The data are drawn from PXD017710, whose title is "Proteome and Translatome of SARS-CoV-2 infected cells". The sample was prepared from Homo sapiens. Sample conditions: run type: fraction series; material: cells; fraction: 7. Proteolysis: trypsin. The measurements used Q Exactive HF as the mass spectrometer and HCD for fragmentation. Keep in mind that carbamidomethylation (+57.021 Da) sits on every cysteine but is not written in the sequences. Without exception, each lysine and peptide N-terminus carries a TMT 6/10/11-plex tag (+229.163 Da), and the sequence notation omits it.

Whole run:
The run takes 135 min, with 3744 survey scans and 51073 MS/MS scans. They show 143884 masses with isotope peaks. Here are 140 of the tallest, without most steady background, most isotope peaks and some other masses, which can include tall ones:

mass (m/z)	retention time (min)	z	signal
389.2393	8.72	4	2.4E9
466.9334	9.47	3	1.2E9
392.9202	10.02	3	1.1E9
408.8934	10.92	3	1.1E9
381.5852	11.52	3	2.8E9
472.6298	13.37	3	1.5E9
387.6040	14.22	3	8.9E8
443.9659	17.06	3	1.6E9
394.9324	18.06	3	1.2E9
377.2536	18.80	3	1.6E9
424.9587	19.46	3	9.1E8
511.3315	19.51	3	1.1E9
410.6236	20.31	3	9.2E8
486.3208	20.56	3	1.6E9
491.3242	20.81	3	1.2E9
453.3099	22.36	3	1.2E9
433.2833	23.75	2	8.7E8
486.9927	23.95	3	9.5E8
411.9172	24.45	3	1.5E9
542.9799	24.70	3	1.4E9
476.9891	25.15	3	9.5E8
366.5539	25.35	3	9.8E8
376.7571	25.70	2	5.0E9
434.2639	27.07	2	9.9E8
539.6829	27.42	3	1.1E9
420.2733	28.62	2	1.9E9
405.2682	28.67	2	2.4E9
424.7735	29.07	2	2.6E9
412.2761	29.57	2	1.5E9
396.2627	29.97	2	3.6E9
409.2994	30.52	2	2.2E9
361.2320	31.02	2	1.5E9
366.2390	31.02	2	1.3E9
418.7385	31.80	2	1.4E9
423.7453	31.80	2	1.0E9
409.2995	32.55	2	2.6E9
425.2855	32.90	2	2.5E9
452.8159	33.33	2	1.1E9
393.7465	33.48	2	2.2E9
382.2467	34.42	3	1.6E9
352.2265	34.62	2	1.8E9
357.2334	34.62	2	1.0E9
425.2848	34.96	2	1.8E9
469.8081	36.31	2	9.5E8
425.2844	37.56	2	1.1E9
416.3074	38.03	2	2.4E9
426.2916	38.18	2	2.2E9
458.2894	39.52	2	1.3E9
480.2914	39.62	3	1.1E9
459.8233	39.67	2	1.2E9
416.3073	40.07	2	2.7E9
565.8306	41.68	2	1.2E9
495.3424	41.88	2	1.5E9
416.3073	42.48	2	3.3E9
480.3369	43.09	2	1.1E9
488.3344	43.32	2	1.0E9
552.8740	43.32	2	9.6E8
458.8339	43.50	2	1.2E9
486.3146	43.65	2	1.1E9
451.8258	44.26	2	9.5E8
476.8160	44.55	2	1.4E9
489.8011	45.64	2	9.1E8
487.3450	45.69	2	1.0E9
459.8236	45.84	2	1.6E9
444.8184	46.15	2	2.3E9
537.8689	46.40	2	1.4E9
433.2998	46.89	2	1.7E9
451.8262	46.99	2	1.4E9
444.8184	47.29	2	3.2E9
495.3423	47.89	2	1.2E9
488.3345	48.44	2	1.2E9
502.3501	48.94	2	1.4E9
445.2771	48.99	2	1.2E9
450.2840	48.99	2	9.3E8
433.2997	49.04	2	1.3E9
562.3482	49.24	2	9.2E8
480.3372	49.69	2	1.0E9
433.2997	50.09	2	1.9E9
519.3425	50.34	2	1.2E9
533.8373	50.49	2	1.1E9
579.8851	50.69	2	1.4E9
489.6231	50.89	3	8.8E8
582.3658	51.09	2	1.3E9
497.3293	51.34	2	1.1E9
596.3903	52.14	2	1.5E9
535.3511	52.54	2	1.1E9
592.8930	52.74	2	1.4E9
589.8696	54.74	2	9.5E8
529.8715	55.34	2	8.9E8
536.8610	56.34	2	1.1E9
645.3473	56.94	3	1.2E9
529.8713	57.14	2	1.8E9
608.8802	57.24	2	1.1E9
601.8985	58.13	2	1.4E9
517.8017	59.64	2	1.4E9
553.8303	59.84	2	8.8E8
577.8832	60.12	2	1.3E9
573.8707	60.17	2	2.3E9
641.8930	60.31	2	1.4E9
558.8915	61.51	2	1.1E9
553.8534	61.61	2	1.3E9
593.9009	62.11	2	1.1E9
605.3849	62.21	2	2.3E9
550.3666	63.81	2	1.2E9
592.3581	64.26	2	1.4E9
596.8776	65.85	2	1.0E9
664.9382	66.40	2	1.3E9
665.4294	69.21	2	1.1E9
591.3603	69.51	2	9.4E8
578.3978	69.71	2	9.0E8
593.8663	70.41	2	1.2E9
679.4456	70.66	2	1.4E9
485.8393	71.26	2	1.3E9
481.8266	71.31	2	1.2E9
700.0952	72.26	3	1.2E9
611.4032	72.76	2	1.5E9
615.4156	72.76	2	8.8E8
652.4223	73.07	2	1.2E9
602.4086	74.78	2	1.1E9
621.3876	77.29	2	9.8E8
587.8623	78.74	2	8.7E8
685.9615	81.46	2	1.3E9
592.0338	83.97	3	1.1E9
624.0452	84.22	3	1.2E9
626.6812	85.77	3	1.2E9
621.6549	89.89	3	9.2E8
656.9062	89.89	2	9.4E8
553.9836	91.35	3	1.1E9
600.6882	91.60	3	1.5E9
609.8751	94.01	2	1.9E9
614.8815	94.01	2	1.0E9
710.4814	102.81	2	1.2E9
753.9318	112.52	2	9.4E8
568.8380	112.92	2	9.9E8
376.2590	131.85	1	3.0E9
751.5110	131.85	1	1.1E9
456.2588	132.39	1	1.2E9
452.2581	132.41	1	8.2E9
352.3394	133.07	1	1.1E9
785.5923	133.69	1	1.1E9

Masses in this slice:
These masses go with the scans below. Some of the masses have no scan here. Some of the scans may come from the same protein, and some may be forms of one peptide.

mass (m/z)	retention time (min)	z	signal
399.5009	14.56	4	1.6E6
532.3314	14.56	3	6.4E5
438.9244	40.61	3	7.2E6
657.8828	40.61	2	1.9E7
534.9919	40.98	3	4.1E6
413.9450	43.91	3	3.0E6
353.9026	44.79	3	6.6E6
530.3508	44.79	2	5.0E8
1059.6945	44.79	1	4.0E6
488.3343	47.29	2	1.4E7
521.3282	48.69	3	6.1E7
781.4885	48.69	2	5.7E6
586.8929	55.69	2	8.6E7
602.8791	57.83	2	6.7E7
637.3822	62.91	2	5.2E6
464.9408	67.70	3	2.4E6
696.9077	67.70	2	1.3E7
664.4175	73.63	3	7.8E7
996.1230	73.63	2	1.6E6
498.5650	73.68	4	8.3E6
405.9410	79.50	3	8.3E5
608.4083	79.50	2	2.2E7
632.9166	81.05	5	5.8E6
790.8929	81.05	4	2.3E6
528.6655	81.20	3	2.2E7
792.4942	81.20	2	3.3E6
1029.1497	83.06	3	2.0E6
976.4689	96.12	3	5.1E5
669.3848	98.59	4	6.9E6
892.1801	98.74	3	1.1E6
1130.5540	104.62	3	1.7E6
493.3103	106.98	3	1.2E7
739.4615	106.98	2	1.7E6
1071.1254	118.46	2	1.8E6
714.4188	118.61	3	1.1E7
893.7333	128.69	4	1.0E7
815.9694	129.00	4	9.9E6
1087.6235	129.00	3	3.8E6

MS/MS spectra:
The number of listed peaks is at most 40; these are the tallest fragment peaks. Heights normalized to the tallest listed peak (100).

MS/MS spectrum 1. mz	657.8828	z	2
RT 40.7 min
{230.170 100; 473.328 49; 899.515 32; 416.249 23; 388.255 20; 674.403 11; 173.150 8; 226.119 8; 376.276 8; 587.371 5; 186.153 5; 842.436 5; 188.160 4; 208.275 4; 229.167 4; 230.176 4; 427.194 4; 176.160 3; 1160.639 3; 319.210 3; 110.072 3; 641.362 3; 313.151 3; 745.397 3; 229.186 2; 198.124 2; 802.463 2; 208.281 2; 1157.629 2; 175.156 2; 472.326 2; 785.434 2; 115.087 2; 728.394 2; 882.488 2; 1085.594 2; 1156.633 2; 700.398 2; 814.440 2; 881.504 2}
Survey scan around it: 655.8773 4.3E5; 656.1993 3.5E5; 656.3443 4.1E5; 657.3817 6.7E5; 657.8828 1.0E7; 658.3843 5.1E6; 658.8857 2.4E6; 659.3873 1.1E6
What it could be:
  WPQSNPK | 99%
Fragment assignments:
mz,ion
198.12,PQ-CO internal
226.12,PQ internal
230.17,cleaved tag
313.15,PQS internal
376.28,y(1)
388.26,a(1)
416.25,b(1)
427.19,PQSN internal
473.33,y(2)
587.37,y(3)
641.36,b(3)
674.40,y(4)
700.40,a(4)
728.39,b(4)
785.43,y(5)-NH3
802.46,y(5)
814.44,a(5)
842.44,b(5)
881.50,y(6)-H2O
882.49,y(6)-NH3
899.52,y(6)

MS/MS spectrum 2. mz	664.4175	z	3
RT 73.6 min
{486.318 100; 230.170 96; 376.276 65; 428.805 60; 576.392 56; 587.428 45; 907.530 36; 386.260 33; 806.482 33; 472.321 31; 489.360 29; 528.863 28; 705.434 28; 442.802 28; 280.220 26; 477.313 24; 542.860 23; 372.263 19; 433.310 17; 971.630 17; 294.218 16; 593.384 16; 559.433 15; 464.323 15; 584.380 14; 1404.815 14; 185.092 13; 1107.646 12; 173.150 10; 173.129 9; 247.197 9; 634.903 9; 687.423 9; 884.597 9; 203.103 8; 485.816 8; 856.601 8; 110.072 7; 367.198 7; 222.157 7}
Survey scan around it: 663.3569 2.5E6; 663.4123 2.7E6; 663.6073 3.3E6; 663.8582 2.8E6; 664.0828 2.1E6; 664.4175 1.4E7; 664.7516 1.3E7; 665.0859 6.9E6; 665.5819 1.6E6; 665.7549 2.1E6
What it could be:
  KPSISITTESLK | 99%
Fragment assignments:
mz,ion
185.09,PS internal
203.10,TT internal
230.17,cleaved tag
294.22,b(1)²⁺
376.28,y(1)
386.26,b(3)²⁺
442.80,b(4)²⁺
477.31,b(5)-H2O²⁺
486.32,b(5)²⁺
489.36,y(2)
542.86,b(6)²⁺
559.43,a(1)
576.39,y(3)
584.38,b(7)-H2O²⁺
587.43,b(1)
593.38,b(7)²⁺
634.90,b(8)-H2O²⁺
687.42,y(4)-H2O
705.43,y(4)
806.48,y(5)
856.60,a(4)
884.60,b(4)
907.53,y(6)
971.63,b(5)
1107.65,y(8)
1404.82,y(11)

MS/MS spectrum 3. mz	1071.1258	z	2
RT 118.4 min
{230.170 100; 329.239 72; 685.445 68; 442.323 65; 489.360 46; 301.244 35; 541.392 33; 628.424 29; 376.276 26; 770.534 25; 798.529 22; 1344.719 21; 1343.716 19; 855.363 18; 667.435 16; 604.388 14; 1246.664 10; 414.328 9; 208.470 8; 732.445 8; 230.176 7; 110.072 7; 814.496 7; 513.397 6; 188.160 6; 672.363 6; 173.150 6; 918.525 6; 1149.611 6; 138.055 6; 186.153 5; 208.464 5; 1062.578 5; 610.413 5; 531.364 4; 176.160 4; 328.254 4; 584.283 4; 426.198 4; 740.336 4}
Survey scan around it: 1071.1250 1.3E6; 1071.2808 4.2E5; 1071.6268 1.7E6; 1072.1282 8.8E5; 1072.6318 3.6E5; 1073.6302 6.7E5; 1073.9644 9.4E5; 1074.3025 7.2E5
What it could be:
  VLVSGLPPSGSWQDLK | 99%
Fragment assignments:
mz,ion
230.17,cleaved tag
301.24,a(1)
329.24,b(1)
376.28,y(1)
414.33,a(2)
426.20,PPSGS internal
442.32,b(2)
489.36,y(2)
513.40,a(3)
541.39,b(3)
604.39,y(3)
610.41,b(4)-H2O
628.42,b(4)
667.44,b(5)-H2O
672.36,y(10)²⁺
685.45,b(5)
732.45,y(4)
770.53,a(6)
798.53,b(6)
918.53,y(5)
1062.58,y(7)
1149.61,y(8)
1246.66,y(9)
1343.72,y(10)
1344.72,y(10) 13C

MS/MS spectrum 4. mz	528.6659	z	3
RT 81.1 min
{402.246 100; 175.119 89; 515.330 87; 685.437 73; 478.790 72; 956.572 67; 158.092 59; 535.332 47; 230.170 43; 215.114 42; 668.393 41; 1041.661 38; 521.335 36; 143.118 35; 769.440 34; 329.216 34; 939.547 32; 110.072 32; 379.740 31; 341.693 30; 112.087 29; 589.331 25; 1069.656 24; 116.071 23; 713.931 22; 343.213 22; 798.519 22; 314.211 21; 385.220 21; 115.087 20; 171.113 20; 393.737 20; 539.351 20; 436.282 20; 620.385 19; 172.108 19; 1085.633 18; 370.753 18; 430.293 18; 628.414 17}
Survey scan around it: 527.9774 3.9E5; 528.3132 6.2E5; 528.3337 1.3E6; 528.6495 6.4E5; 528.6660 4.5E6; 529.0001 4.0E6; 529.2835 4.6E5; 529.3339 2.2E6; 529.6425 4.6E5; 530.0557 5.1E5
What it could be:
  IRGETLGIIGLGR | 99%
Fragment assignments:
mz,ion
112.09,immonium R-NH3
143.12,LG-CO internal
158.09,y(1)-NH3
171.11,LG internal
175.12,y(1)
215.11,y(2)-NH3
230.17,cleaved tag
343.21,b(4)²⁺
385.22,y(4)-NH3
393.74,b(5)²⁺
402.25,y(4)
478.79,b(7)²⁺
515.33,y(5)
535.33,b(8)²⁺
539.35,b(3)-NH3
620.39,b(10)²⁺
628.41,y(6)
668.39,b(4)-NH3
685.44,y(7)
769.44,b(5)-NH3
798.52,y(8)
939.55,b(7)-NH3
956.57,b(7)
1041.66,a(8)
1069.66,b(8)
1085.63,y(11)

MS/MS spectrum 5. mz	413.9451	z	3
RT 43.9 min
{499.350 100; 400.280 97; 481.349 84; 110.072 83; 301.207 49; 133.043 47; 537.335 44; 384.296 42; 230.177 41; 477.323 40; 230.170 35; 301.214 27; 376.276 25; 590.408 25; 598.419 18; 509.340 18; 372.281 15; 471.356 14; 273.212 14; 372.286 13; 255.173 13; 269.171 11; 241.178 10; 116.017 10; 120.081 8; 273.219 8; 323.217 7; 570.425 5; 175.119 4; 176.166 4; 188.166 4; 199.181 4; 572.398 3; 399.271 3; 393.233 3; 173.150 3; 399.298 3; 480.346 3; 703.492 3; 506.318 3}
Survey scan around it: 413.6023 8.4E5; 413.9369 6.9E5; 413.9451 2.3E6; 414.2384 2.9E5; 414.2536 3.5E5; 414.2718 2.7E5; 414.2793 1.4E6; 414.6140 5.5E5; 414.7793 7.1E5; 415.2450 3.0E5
What it could be:
  AVHILTK | 99%
Fragment assignments:
mz,ion
110.07,immonium H
230.17,cleaved tag
269.17,b(3)²⁺
273.21,a(1)
301.21,b(1)
372.28,a(2)
376.28,y(1)
400.28,b(2)
477.32,y(2)
509.34,a(3)
537.34,b(3)
572.40,y(3)-H2O
590.41,y(3)
703.49,y(4)

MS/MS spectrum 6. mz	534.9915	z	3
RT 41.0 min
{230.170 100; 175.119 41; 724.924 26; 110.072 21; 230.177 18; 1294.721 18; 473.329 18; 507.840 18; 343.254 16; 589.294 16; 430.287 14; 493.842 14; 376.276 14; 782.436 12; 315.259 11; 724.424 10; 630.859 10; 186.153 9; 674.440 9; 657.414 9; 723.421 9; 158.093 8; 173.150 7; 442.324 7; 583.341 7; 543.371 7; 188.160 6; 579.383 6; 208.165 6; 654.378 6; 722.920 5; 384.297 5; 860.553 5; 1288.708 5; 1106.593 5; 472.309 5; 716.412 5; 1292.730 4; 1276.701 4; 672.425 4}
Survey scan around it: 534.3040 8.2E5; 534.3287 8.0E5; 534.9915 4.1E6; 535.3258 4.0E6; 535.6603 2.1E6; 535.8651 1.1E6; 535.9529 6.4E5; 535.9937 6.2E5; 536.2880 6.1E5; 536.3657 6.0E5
What it could be:
  LSINKPTSER | 99%
Fragment assignments:
mz,ion
158.09,y(1)-NH3
175.12,y(1)
230.17,cleaved tag
315.26,a(1)
343.25,b(1)
430.29,b(2)
507.84,b(5)²⁺
543.37,b(3)
589.29,y(5)
630.86,y(9)²⁺
657.41,b(4)
672.43,SINK internal

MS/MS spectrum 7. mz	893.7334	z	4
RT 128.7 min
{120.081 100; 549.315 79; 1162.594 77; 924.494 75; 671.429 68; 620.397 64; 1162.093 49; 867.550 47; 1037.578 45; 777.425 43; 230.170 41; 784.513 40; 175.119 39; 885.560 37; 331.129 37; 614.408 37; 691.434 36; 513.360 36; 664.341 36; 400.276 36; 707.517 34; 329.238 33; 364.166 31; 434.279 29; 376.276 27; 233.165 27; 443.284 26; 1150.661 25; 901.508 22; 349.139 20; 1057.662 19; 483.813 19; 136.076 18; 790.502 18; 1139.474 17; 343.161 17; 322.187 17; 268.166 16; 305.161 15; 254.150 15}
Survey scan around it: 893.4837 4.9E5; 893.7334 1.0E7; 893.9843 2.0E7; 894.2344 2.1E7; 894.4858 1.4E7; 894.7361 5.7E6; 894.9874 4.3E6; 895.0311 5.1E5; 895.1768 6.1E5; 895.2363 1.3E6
What it could be:
  VALTGLTVAEYFRDQEGQDVLLFIDNIFR | 99%
Fragment assignments:
mz,ion
120.08,immonium F
136.08,immonium Y
175.12,y(1)
230.17,cleaved tag
305.16,y(2)-NH3
322.19,y(2)
329.24,b(1)
343.16,QDV internal
400.28,b(2)
513.36,b(3)
549.32,y(4)
614.41,b(4)
664.34,y(5)
671.43,b(5)
777.43,y(6)
784.51,b(6)
867.55,b(7)-H2O
885.56,b(7)
924.49,y(7)
1037.58,y(8)
1150.66,y(9)
1162.09,b(19)²⁺
1162.59,b(19)²⁺ 13C

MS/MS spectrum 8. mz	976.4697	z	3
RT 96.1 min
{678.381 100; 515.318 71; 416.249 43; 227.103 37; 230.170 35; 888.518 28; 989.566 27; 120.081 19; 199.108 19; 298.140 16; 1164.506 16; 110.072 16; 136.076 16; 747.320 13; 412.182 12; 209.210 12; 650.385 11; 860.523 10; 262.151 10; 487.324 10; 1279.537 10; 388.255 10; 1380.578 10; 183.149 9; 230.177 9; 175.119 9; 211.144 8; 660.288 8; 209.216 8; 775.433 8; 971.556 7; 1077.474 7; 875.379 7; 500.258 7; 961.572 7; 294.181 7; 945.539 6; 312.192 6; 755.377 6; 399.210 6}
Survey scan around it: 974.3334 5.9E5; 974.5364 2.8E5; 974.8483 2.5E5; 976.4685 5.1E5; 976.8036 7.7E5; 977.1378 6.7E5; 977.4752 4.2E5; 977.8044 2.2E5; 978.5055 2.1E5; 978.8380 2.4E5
What it could be:
  WVYPLTPEANFTDSTTQSCTHSR | 99%
Fragment assignments:
mz,ion
110.07,immonium H
120.08,immonium F
136.08,immonium Y
175.12,y(1)
183.15,PL-CO internal
199.11,TP internal
211.14,PL internal
227.10,PE internal
230.17,cleaved tag
262.15,y(2)
294.18,PLT-H2O internal
298.14,PEA internal
312.19,PLT internal
388.26,a(1)
399.21,y(3)
412.18,PEAN internal
416.25,b(1)
487.32,a(2)
500.26,y(4)
515.32,b(2)
650.39,a(3)
660.29,y(5)
678.38,b(3)
747.32,y(6)
775.43,b(4)
860.52,a(5)
875.38,y(7)
888.52,b(5)
961.57,a(6)
971.56,b(6)-H2O
989.57,b(6)
1077.47,y(9)
1164.51,y(10)
1279.54,y(11)
1380.58,y(12)

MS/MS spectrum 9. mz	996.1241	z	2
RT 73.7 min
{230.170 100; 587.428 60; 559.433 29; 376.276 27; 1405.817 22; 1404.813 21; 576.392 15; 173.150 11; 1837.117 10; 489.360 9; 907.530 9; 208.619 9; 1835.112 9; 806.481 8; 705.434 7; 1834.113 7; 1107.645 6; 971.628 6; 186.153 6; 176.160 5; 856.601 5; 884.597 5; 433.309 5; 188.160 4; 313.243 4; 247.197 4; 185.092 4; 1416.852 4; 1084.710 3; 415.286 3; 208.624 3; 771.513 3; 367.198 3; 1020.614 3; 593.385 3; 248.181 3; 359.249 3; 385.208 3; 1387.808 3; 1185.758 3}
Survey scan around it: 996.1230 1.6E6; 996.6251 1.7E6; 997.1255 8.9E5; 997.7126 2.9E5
Same neutral mass as scan 2, in a different charge state and at about the same time. Shared peaks include scan 2's y(1), y(2), y(3), y(4), y(5), y(6), y(8) and y(11).
What it could be:
  KPSISITTESLK | 99%
Fragment assignments:
mz,ion
185.09,PS internal
230.17,cleaved tag
359.25,y(1)-NH3
376.28,y(1)
385.21,PSIS internal
489.36,y(2)
559.43,a(1)
576.39,y(3)
587.43,b(1)
593.39,b(7)²⁺
705.43,y(4)
771.51,b(3)
806.48,y(5)
856.60,a(4)
884.60,b(4)
907.53,y(6)
971.63,b(5)
1020.61,y(7)
1084.71,b(6)
1107.65,y(8)
1185.76,b(7)
1404.81,y(11)
1405.82,y(11) 13C

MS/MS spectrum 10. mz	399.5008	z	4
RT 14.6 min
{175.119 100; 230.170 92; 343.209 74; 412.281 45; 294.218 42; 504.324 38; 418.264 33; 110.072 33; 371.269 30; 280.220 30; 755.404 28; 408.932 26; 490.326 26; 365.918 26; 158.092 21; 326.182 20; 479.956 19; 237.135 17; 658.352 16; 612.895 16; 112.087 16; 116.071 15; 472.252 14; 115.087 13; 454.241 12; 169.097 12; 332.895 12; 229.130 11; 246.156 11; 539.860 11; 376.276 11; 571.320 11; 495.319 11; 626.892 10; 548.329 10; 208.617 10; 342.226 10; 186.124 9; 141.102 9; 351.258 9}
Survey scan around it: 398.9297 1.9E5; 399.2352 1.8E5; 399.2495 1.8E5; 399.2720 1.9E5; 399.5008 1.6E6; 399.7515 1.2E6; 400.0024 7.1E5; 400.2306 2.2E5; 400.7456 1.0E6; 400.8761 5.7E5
What it could be:
  KPRPSVEPAR | 99%
Fragment assignments:
mz,ion
112.09,immonium R-NH3
141.10,PA-CO internal
158.09,y(1)-NH3
169.10,PA internal
175.12,y(1)
229.13,y(2)-NH3
230.17,cleaved tag
246.16,y(2)
294.22,b(1)²⁺
326.18,y(3)-NH3
342.23,b(5)³⁺
343.21,y(3)
412.28,b(3)-NH3²⁺
418.26,b(7)³⁺
454.24,y(4)-H2O
472.25,y(4)
504.32,b(5)-NH3²⁺
571.32,y(5)
626.89,b(7)²⁺
658.35,y(6)
755.40,y(7)

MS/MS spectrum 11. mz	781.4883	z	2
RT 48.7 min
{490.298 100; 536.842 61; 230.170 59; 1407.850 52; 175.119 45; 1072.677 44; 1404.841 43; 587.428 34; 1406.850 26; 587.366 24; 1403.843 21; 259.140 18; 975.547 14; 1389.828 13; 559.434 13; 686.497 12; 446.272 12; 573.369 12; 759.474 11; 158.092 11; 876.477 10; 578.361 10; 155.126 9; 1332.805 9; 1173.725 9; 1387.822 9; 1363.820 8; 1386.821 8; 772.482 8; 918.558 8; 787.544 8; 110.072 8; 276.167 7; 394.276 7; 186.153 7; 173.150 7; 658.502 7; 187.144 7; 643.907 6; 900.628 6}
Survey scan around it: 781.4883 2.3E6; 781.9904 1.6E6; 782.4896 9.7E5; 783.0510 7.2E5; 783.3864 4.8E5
What it could be:
  KVTLGDTLTR | 99%
Fragment assignments:
mz,ion
158.09,y(1)-NH3
175.12,y(1)
230.17,cleaved tag
259.14,y(2)-NH3
276.17,y(2)
490.30,y(4)
536.84,b(6)²⁺
559.43,a(1)
578.36,b(7)-H2O²⁺
587.37,b(7)²⁺
587.43,b(1)
643.91,b(8)²⁺
658.50,a(2)
686.50,b(2)
772.48,prec-H2O²⁺
787.54,b(3)
876.48,y(8)
900.63,b(4)
975.55,y(9)
1072.68,b(6)
1173.73,b(7)

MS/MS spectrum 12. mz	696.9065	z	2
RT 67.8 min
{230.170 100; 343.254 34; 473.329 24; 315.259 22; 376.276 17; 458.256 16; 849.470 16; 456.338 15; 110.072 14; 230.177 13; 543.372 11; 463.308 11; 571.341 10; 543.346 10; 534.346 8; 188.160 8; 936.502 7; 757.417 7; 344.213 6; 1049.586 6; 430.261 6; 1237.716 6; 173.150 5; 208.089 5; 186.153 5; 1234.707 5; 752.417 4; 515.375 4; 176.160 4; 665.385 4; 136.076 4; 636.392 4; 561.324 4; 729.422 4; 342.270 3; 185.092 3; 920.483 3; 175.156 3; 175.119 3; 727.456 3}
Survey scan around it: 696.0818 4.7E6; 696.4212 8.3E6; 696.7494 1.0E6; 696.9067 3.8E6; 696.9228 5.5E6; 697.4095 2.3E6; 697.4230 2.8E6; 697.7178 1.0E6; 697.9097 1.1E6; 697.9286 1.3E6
What it could be:
  NNIWYPK | 99%
Fragment assignments:
mz,ion
136.08,immonium Y
230.17,cleaved tag
344.21,b(1)
376.28,y(1)
430.26,a(2)
458.26,b(2)
473.33,y(2)
543.35,a(3)
571.34,b(3)
636.39,y(3)
729.42,a(4)
757.42,b(4)
920.48,b(5)

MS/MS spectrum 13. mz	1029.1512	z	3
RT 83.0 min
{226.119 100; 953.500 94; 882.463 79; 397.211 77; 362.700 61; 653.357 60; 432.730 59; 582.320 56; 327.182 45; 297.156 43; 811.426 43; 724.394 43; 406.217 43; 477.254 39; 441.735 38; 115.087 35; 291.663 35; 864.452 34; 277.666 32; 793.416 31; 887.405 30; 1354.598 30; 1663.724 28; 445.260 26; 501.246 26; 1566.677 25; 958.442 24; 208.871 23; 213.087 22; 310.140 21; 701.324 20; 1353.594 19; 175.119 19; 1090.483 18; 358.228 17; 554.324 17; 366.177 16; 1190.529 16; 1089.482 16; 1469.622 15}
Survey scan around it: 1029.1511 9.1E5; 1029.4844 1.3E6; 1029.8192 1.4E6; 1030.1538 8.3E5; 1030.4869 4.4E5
What it could be:
  QSHAASAAPQASSPPDYTMAWAEYYR | 99%
Fragment assignments:
mz,ion
175.12,y(1)
213.09,PD internal
226.12,PQ internal
291.66,b(3)²⁺
297.16,APQ internal
310.14,PPD internal
327.18,b(4)²⁺
358.23,b(1)
362.70,b(5)²⁺
397.21,b(6)-H2O²⁺
406.22,b(6)²⁺
432.73,b(7)-H2O²⁺
441.74,b(7)²⁺
445.26,b(2)
477.25,b(8)²⁺
501.25,y(3)
554.32,a(3)
582.32,b(3)
653.36,b(4)
701.32,y(5)
724.39,b(5)
793.42,b(6)-H2O
811.43,b(6)
864.45,b(7)-H2O
882.46,b(7)
887.41,y(6)
953.50,b(8)
958.44,y(7)
1089.48,y(8)
1090.48,y(8) 13C
1190.53,y(9)
1353.59,y(10)
1354.60,y(10) 13C

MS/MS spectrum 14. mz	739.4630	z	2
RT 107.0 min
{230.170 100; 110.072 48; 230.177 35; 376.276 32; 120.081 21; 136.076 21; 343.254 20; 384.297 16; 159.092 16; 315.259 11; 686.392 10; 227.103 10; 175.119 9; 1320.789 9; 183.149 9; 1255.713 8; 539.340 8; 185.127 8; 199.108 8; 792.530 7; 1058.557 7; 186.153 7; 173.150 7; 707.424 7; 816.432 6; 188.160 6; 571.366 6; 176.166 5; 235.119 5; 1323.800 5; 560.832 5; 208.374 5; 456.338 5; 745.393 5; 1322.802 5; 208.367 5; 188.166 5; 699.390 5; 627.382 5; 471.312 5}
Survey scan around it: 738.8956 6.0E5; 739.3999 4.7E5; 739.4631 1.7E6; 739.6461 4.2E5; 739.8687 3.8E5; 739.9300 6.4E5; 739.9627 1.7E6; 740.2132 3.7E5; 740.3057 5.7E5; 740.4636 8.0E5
What it could be:
  LLDDLFRK | 98%
Fragment assignments:
mz,ion
120.08,immonium F
230.17,cleaved tag
315.26,a(1)
343.25,b(1)
376.28,y(1)
456.34,b(2)
571.37,b(3)
686.39,b(4)
792.53,y(4)

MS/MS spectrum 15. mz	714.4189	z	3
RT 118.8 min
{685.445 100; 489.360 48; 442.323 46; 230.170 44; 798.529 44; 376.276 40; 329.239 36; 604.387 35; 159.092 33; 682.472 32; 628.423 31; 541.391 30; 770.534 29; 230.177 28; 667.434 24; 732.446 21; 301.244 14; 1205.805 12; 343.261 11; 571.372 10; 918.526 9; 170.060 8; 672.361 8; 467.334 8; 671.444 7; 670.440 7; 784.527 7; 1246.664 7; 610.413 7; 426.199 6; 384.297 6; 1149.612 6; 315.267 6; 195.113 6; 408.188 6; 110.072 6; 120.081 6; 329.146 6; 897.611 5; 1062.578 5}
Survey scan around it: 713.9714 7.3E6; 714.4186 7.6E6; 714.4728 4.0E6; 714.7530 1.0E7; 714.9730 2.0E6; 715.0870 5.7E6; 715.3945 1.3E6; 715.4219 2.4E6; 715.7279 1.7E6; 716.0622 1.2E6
Same neutral mass as scan 3, in a different charge state and at about the same time. The peaks in common include that scan's y(2), y(3), y(4), y(5), y(7), y(8), y(9) and y(10)²⁺.
What it could be:
  VLVSGLPPSGSWQDLK | 99%
Fragment assignments:
mz,ion
159.09,immonium W
195.11,PP internal
230.17,cleaved tag
301.24,a(1)
329.15,PSGS internal
329.24,b(1)
376.28,y(1)
426.20,PPSGS internal
442.32,b(2)
489.36,y(2)
541.39,b(3)
604.39,y(3)
610.41,b(4)-H2O
628.42,b(4)
667.43,b(5)-H2O
672.36,y(10)²⁺
685.45,b(5)
732.45,y(4)
770.53,a(6)
798.53,b(6)
918.53,y(5)
1062.58,y(7)
1149.61,y(8)
1246.66,y(9)

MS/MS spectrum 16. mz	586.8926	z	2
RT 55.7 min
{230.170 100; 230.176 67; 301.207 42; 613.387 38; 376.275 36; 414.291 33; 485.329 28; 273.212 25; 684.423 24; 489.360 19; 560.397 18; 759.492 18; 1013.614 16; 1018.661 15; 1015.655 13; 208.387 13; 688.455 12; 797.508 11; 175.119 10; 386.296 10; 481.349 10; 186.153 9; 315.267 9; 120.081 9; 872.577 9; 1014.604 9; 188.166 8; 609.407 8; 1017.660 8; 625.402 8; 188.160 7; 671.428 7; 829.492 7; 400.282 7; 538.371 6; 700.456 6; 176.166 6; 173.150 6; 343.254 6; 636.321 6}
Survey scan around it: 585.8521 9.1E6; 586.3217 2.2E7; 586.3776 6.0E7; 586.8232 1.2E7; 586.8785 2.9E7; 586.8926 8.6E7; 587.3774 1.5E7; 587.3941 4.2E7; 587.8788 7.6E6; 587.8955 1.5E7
What it could be:
  ALAQALK | 80%
  ALAQAIK | 20%
I/L variants: identical fragment masses.
Fragment assignments (first sequence):
mz,ion
230.17,cleaved tag
273.21,a(1)
301.21,b(1)
376.28,y(1)
386.30,a(2)
414.29,b(2)
485.33,b(3)
489.36,y(2)
560.40,y(3)
613.39,b(4)
671.43,y(4)-NH3
684.42,b(5)
688.46,y(4)
759.49,y(5)
797.51,b(6)
872.58,y(6)

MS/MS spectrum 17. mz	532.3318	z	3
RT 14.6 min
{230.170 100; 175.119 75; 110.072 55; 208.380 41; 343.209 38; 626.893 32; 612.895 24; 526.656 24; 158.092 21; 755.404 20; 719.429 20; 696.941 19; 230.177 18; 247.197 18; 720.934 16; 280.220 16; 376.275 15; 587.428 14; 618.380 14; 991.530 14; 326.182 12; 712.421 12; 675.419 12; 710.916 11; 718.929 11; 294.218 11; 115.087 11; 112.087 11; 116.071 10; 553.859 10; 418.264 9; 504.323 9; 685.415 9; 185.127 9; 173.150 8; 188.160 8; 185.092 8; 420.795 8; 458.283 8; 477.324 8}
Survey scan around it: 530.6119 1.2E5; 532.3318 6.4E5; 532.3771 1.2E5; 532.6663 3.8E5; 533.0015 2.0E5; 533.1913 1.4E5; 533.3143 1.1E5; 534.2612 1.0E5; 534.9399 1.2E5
The same neutral mass as scan 10, in a different charge state and at about the same time. Shared peaks include scan 10's b(1)²⁺, b(7)²⁺, y(1), y(3) and y(7).
What it could be:
  KPRPSVEPAR | 99%
Fragment assignments:
mz,ion
112.09,immonium R-NH3
158.09,y(1)-NH3
175.12,y(1)
230.17,cleaved tag
294.22,b(1)²⁺
326.18,y(3)-NH3
343.21,y(3)
420.80,b(3)²⁺
504.32,b(5)-NH3²⁺
526.66,prec-NH3³⁺
553.86,b(6)-NH3²⁺
587.43,b(1)
618.38,b(7)-NH3²⁺
626.89,b(7)²⁺
675.42,b(8)²⁺
755.40,y(7)
991.53,y(9)-NH3

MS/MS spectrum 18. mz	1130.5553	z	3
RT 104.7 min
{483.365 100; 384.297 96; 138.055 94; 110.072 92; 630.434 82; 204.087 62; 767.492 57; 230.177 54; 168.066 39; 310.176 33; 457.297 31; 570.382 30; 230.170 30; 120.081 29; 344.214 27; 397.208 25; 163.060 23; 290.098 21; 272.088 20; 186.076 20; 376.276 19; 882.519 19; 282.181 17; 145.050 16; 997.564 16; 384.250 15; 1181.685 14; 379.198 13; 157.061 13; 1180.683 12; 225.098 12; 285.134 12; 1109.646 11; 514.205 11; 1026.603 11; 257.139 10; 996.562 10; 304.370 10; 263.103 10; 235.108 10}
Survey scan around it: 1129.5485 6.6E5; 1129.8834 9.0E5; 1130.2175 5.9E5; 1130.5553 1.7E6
What it could be: no confident match

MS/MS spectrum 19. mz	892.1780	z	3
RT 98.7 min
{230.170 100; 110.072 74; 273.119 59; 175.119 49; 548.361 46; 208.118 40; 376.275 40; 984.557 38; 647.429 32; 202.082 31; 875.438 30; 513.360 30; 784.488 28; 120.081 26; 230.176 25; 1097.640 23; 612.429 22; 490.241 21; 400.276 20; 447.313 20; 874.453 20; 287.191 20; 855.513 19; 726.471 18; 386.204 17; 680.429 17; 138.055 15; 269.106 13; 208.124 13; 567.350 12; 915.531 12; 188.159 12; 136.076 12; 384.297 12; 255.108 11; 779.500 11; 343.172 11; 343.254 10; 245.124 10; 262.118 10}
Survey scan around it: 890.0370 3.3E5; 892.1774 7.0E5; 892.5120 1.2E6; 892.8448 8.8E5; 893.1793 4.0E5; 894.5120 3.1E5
What it could be:
  GLLVNEEILGNQIHMHVTAK | 99%
Fragment assignments:
mz,ion
110.07,immonium H
230.17,cleaved tag
269.11,HM internal
287.19,b(1)
376.28,y(1)
400.28,b(2)
447.31,y(2)
513.36,b(3)
548.36,y(3)
612.43,b(4)
647.43,y(4)
726.47,b(5)
784.49,y(5)
855.51,b(6)
915.53,y(6)
984.56,b(7)
1097.64,b(8)

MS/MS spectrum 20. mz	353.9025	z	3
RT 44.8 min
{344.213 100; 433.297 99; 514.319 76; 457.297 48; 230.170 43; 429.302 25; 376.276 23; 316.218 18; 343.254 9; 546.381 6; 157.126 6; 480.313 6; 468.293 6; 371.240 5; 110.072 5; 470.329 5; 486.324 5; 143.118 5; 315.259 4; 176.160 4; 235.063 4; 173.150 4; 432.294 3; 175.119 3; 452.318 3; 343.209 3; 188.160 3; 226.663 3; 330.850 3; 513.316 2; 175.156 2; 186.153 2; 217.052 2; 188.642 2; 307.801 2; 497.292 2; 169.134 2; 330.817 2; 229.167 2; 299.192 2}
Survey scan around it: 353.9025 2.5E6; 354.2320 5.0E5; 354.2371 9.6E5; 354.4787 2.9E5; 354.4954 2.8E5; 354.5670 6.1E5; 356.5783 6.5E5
What it could be:
  AVGGLGK | 85%
  anything else | 15%
Fragment assignments:
mz,ion
188.64,y(1)²⁺
230.17,cleaved tag
376.28,y(1)
429.30,a(3)
433.30,y(2)
457.30,b(3)
486.32,a(4)
514.32,b(4)
546.38,y(3)

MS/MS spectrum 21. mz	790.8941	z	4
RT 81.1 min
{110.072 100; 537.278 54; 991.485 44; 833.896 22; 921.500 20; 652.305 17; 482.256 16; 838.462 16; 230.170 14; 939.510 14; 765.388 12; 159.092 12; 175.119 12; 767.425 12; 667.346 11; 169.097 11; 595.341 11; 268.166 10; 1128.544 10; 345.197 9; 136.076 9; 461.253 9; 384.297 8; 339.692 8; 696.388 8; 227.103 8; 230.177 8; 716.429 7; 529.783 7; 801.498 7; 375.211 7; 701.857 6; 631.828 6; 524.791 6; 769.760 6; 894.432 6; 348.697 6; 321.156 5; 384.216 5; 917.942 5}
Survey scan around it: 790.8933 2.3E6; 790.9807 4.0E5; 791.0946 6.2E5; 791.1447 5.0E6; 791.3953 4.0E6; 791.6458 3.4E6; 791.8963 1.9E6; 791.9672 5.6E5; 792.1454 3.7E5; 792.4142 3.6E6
What it could be:
  DHLTAATHWASMDPAVVHPELN(+0.98)GAAYR | 99%
Fragment assignments:
mz,ion
110.07,immonium H
136.08,immonium Y
159.09,immonium W
169.10,PA internal
175.12,y(1)
227.10,PE internal
230.17,cleaved tag
268.17,PAV internal
321.16,y(2)-NH3
339.69,b(4)-H2O²⁺
345.20,b(1)
348.70,b(4)²⁺
375.21,b(5)-H2O²⁺
384.22,b(5)²⁺
461.25,b(7)-H2O²⁺
482.26,b(2)
529.78,b(8)-H2O²⁺
537.28,y(5)
595.34,b(3)
631.83,b(9)²⁺
652.31,y(6)
667.35,b(10)²⁺
696.39,b(4)
701.86,b(11)-H2O²⁺
765.39,y(7)
767.43,b(5)
833.90,b(13)²⁺
838.46,b(6)
894.43,y(8)
917.94,b(15)²⁺
921.50,b(7)-H2O
939.51,b(7)
991.49,y(9)
1128.54,y(10)

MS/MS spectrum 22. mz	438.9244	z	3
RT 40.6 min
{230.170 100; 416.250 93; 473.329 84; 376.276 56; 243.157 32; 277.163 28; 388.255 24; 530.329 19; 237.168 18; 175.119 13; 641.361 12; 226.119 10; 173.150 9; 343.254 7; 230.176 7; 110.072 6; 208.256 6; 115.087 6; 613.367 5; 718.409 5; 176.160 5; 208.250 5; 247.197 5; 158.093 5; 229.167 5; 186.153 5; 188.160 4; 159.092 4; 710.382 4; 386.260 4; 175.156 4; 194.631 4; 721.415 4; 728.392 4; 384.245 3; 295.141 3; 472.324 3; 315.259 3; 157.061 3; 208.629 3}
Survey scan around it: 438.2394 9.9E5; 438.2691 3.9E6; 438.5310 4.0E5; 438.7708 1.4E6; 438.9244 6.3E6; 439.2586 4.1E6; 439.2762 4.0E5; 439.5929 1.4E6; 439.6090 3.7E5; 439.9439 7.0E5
The same neutral mass as scan 1, at another charge and at about the same time. Shared peaks include that scan's b(1), b(3), b(4), y(1) and y(2).
What it could be:
  WPQSNPK | 99%
Fragment assignments:
mz,ion
159.09,immonium W
226.12,PQ internal
230.17,cleaved tag
237.17,y(2)²⁺
376.28,y(1)
388.26,a(1)
416.25,b(1)
473.33,y(2)
613.37,a(3)
641.36,b(3)
710.38,b(4)-H2O
728.39,b(4)

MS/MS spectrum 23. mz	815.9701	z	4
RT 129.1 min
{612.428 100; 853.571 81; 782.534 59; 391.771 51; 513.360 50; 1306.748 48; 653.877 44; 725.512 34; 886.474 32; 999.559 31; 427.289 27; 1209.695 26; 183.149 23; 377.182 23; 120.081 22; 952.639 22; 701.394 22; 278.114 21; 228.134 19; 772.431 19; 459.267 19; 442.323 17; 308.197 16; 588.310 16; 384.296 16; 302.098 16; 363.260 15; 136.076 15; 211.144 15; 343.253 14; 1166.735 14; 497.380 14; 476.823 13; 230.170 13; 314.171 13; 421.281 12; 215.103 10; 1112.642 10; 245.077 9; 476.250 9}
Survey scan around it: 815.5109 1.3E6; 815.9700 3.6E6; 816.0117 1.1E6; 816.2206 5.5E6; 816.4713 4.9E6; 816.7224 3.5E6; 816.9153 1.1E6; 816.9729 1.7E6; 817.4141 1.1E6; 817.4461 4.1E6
What it could be:
  IVAVIGAVVDVQFDEGLPPILNALEVQGR | 99%
Fragment assignments:
mz,ion
120.08,immonium F
183.15,LP-CO internal
211.14,LP internal
215.10,VD internal
228.13,VQ internal
230.17,cleaved tag
245.08,DE internal
302.10,DEG internal
308.20,LPP internal
314.17,VVD internal
343.25,b(1)
421.28,LPPI internal
442.32,b(2)
459.27,y(4)
513.36,b(3)
588.31,y(5)
612.43,b(4)
653.88,y(12)²⁺
701.39,y(6)
725.51,b(5)
772.43,y(7)
782.53,b(6)
853.57,b(7)
886.47,y(8)
952.64,b(8)
999.56,y(9)
1112.64,y(10)
1166.74,b(10)
1209.70,y(11)
1306.75,y(12)

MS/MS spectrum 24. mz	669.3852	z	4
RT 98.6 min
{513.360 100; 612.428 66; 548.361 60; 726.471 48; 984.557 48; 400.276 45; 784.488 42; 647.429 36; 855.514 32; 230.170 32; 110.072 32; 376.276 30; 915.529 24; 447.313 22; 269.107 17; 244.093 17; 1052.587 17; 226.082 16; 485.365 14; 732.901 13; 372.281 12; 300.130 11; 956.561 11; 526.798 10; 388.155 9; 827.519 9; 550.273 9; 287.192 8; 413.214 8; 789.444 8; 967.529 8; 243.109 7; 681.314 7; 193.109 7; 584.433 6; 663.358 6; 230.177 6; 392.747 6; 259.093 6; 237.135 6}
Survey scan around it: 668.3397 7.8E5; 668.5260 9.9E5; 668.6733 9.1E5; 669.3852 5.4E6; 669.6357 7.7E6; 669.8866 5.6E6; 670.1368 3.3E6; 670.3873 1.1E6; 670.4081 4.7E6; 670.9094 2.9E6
Same neutral mass as scan 19, at another charge and at about the same time. Shared peaks include scan 19's b(6), b(7), y(1), y(2), y(3), y(4), y(5) and y(6).
What it could be:
  GLLVNEEILGNQIHMHVTAK | 99%
Fragment assignments:
mz,ion
110.07,immonium H
226.08,NE-H2O internal
230.17,cleaved tag
237.14,HV internal
243.11,NQ internal
244.09,NE internal
259.09,EE internal
269.11,HM internal
287.19,b(1)
300.13,GNQ internal
372.28,a(2)
376.28,y(1)
392.75,y(5)²⁺
400.28,b(2)
413.21,LGNQ internal
447.31,y(2)
485.37,a(3)
513.36,b(3)
526.80,y(7)²⁺
548.36,y(3)
584.43,a(4)
612.43,b(4)
647.43,y(4)
726.47,b(5)
732.90,y(11)²⁺
784.49,y(5)
789.44,y(12)²⁺
827.52,a(6)
855.51,b(6)
915.53,y(6)
956.56,a(7)
967.53,b(7)-NH3
984.56,b(7)
1052.59,y(7)

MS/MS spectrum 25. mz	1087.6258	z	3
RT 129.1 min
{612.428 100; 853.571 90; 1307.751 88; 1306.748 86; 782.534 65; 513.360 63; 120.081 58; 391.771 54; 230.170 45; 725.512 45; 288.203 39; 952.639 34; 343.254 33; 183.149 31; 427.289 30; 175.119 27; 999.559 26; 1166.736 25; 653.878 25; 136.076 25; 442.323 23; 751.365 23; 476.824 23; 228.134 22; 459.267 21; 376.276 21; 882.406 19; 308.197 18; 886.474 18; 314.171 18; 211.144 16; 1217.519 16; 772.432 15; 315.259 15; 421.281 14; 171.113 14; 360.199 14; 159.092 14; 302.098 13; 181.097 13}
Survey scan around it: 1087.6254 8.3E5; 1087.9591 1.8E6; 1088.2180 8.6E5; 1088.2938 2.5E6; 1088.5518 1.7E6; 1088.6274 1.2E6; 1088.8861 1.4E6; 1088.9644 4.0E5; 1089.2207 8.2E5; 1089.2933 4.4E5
The same neutral mass as scan 23, at another charge and at about the same time. Recurring here: scan 23's b(8), b(10), y(4), y(7), y(8), y(9), y(12) and y(12)²⁺.
What it could be:
  IVAVIGAVVDVQFDEGLPPILNALEVQGR | 99%
Fragment assignments:
mz,ion
120.08,immonium F
171.11,VA internal
175.12,y(1)
183.15,LP-CO internal
211.14,LP internal
228.13,VQ internal
230.17,cleaved tag
302.10,DEG internal
308.20,LPP internal
314.17,VVD internal
315.26,a(1)
343.25,b(1)
360.20,y(3)
421.28,LPPI internal
442.32,b(2)
459.27,y(4)
513.36,b(3)
612.43,b(4)
653.88,y(12)²⁺
725.51,b(5)
772.43,y(7)
782.53,b(6)
853.57,b(7)
886.47,y(8)
952.64,b(8)
999.56,y(9)
1166.74,b(10)
1306.75,y(12)
1307.75,y(12) 13C

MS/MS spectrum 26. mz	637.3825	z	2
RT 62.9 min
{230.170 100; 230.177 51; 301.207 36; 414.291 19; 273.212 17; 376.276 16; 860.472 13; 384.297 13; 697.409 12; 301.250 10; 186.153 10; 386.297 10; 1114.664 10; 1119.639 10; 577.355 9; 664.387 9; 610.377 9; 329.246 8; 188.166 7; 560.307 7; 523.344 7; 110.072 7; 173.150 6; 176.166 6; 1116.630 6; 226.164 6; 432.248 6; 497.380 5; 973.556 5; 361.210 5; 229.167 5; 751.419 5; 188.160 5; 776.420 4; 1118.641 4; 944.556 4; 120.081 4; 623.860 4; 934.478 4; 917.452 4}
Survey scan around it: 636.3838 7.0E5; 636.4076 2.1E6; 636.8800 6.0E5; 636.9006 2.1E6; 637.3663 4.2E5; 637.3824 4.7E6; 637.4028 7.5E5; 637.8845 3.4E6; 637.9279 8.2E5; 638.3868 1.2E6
What it could be:
  AIYSSFK | 99%
Fragment assignments:
mz,ion
120.08,immonium F
230.17,cleaved tag
273.21,a(1)
301.21,b(1)
376.28,y(1)
386.30,a(2)
414.29,b(2)
523.34,y(2)
577.36,b(3)
610.38,y(3)
664.39,b(4)
697.41,y(4)
751.42,b(5)
860.47,y(5)
973.56,y(6)

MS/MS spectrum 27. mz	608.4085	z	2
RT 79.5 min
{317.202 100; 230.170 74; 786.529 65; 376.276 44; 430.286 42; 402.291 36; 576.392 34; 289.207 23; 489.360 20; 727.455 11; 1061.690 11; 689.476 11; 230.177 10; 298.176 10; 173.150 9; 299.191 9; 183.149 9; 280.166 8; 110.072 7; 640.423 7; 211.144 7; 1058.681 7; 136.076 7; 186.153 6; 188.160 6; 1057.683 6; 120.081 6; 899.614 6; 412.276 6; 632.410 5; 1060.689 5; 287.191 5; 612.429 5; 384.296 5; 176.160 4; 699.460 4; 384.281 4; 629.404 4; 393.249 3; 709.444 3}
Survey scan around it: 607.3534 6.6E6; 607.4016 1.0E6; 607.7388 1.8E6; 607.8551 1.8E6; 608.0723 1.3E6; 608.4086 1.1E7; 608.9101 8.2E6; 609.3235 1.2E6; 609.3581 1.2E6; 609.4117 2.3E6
What it could be:
  SIPLSIK | 90%
  SLPLSLK | 5%
I/L variants: identical fragment masses.
Fragment assignments (first sequence):
mz,ion
183.15,IP-CO internal
211.14,IP internal
230.17,cleaved tag
280.17,PLS-H2O internal
289.21,a(1)
298.18,PLS internal
317.20,b(1)
376.28,y(1)
402.29,a(2)
412.28,b(2)-H2O
430.29,b(2)
489.36,y(2)
576.39,y(3)
612.43,a(4)
640.42,b(4)
689.48,y(4)
699.46,a(5)
709.44,b(5)-H2O
727.46,b(5)
786.53,y(5)
899.61,y(6)

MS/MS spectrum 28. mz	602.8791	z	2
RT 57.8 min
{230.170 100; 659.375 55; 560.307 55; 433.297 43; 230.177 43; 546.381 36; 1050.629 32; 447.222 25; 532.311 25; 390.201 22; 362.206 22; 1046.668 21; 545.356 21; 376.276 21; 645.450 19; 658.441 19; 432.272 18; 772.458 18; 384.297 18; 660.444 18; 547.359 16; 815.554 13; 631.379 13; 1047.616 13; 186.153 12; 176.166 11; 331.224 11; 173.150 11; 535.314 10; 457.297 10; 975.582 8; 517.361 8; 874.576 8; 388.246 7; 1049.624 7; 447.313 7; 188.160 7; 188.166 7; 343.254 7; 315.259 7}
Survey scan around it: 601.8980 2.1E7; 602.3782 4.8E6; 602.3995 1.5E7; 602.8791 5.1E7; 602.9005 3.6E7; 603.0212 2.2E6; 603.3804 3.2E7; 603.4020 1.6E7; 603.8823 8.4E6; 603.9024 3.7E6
What it could be:
  CGLVIGK | 99%
Fragment assignments:
mz,ion
230.17,cleaved tag
362.21,a(1)
376.28,y(1)
390.20,b(1)
433.30,y(2)
447.22,b(2)
532.31,a(3)
546.38,y(3)
560.31,b(3)
631.38,a(4)
645.45,y(4)
659.38,b(4)
772.46,b(5)
815.55,y(6)

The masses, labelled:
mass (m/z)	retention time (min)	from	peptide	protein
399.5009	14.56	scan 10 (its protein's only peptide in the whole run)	KPRPSVEPAR	CHTF18 (rests on one peptide)
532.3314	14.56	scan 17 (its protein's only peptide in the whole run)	KPRPSVEPAR	CHTF18 (rests on one peptide)
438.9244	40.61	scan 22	WPQSNPK	ACIN1
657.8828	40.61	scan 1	WPQSNPK	ACIN1
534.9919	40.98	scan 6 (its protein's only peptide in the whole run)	LSINKPTSER	NDC80 (rests on one peptide)
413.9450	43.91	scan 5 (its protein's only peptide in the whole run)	AVHILTK	NRDE2 (rests on one peptide)
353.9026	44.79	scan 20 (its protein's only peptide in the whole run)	AVGGLGK	DCD, a contaminant (rests on one peptide)
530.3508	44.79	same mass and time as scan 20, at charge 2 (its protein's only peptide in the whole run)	AVGGLGK	DCD, a contaminant (rests on one peptide)
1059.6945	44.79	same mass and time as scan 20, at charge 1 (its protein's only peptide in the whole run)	AVGGLGK	DCD, a contaminant (rests on one peptide)
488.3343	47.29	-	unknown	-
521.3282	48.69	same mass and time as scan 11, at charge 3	KVTLGDTLTR	ACIN1
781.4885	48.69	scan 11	KVTLGDTLTR	ACIN1
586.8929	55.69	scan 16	ALAQALK (I or L uncertain)	CTBP1 (or a close relative)
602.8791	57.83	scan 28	CGLVIGK	FUBP3
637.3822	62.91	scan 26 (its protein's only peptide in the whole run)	AIYSSFK	KIRREL1 (rests on one peptide)
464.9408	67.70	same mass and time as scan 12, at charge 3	NNIWYPK	P2RX4
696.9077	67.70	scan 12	NNIWYPK	P2RX4
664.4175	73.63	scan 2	KPSISITTESLK	ACIN1
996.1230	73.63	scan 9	KPSISITTESLK	ACIN1
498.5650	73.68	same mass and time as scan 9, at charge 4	KPSISITTESLK	ACIN1
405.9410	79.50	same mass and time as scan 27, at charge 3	SIPLSIK	UBE2O (or a close relative)
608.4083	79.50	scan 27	SIPLSIK	UBE2O (or a close relative)
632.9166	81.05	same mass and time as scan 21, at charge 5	DHLTAATHWASMDPAVVHPELN(+0.98)GAAYR	CTBP1
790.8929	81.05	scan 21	DHLTAATHWASMDPAVVHPELN(+0.98)GAAYR	CTBP1
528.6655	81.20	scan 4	IRGETLGIIGLGR	CTBP1
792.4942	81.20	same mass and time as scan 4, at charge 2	IRGETLGIIGLGR	CTBP1
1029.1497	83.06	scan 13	QSHAASAAPQASSPPDYTMAWAEYYR	FUBP3
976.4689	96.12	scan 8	WVYPLTPEANFTDSTTQSCTHSR	EIF2B5
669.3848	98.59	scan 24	GLLVNEEILGNQIHMHVTAK	EIF2B5
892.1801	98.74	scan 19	GLLVNEEILGNQIHMHVTAK	EIF2B5
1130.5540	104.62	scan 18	unknown	-
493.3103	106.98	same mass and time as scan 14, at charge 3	LLDDLFRK	ACIN1
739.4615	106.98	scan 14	LLDDLFRK	ACIN1
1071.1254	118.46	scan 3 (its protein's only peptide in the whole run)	VLVSGLPPSGSWQDLK	SRSF9 (rests on one peptide)
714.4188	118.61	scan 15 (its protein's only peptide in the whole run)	VLVSGLPPSGSWQDLK	SRSF9 (rests on one peptide)
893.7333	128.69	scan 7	VALTGLTVAEYFRDQEGQDVLLFIDNIFR	ATP5F1B
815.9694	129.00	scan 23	IVAVIGAVVDVQFDEGLPPILNALEVQGR	ATP5F1B
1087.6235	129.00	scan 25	IVAVIGAVVDVQFDEGLPPILNALEVQGR	ATP5F1B

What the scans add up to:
- Scans 1, 2, 9, 11, 14 and 22: 4 peptides of Apoptotic chromatin condensation inducer in the nucleus (ACIN1, Q9UKV3). These scans cover residues 861-872, 970-979, 1074-1080 and 1210-1217 of its 1341 residues.
- Scans 4, 16 and 21: 3 peptides of C-terminal-binding protein 1 (CTBP1, Q13363). These scans cover residues 172-184, 274-280 and 354-380 of its 440 residues. 1 of the peptides could also come from a close relative.
- Scans 7, 23 and 25: 2 peptides of ATP synthase F(1) complex subunit beta, mitochondrial (ATP5F1B, P06576). These scans cover residues 63-91 and 282-310 of its 529 residues.
- Scans 8, 19 and 24: 2 peptides of Translation initiation factor eIF2B subunit epsilon (EIF2B5, Q13144). These scans cover residues 275-294 and 317-339 of its 721 residues.
- Scans 13 and 28: 2 peptides of Far upstream element-binding protein 3 (FUBP3, Q96I24). These scans cover residues 366-372 and 527-552 of its 572 residues.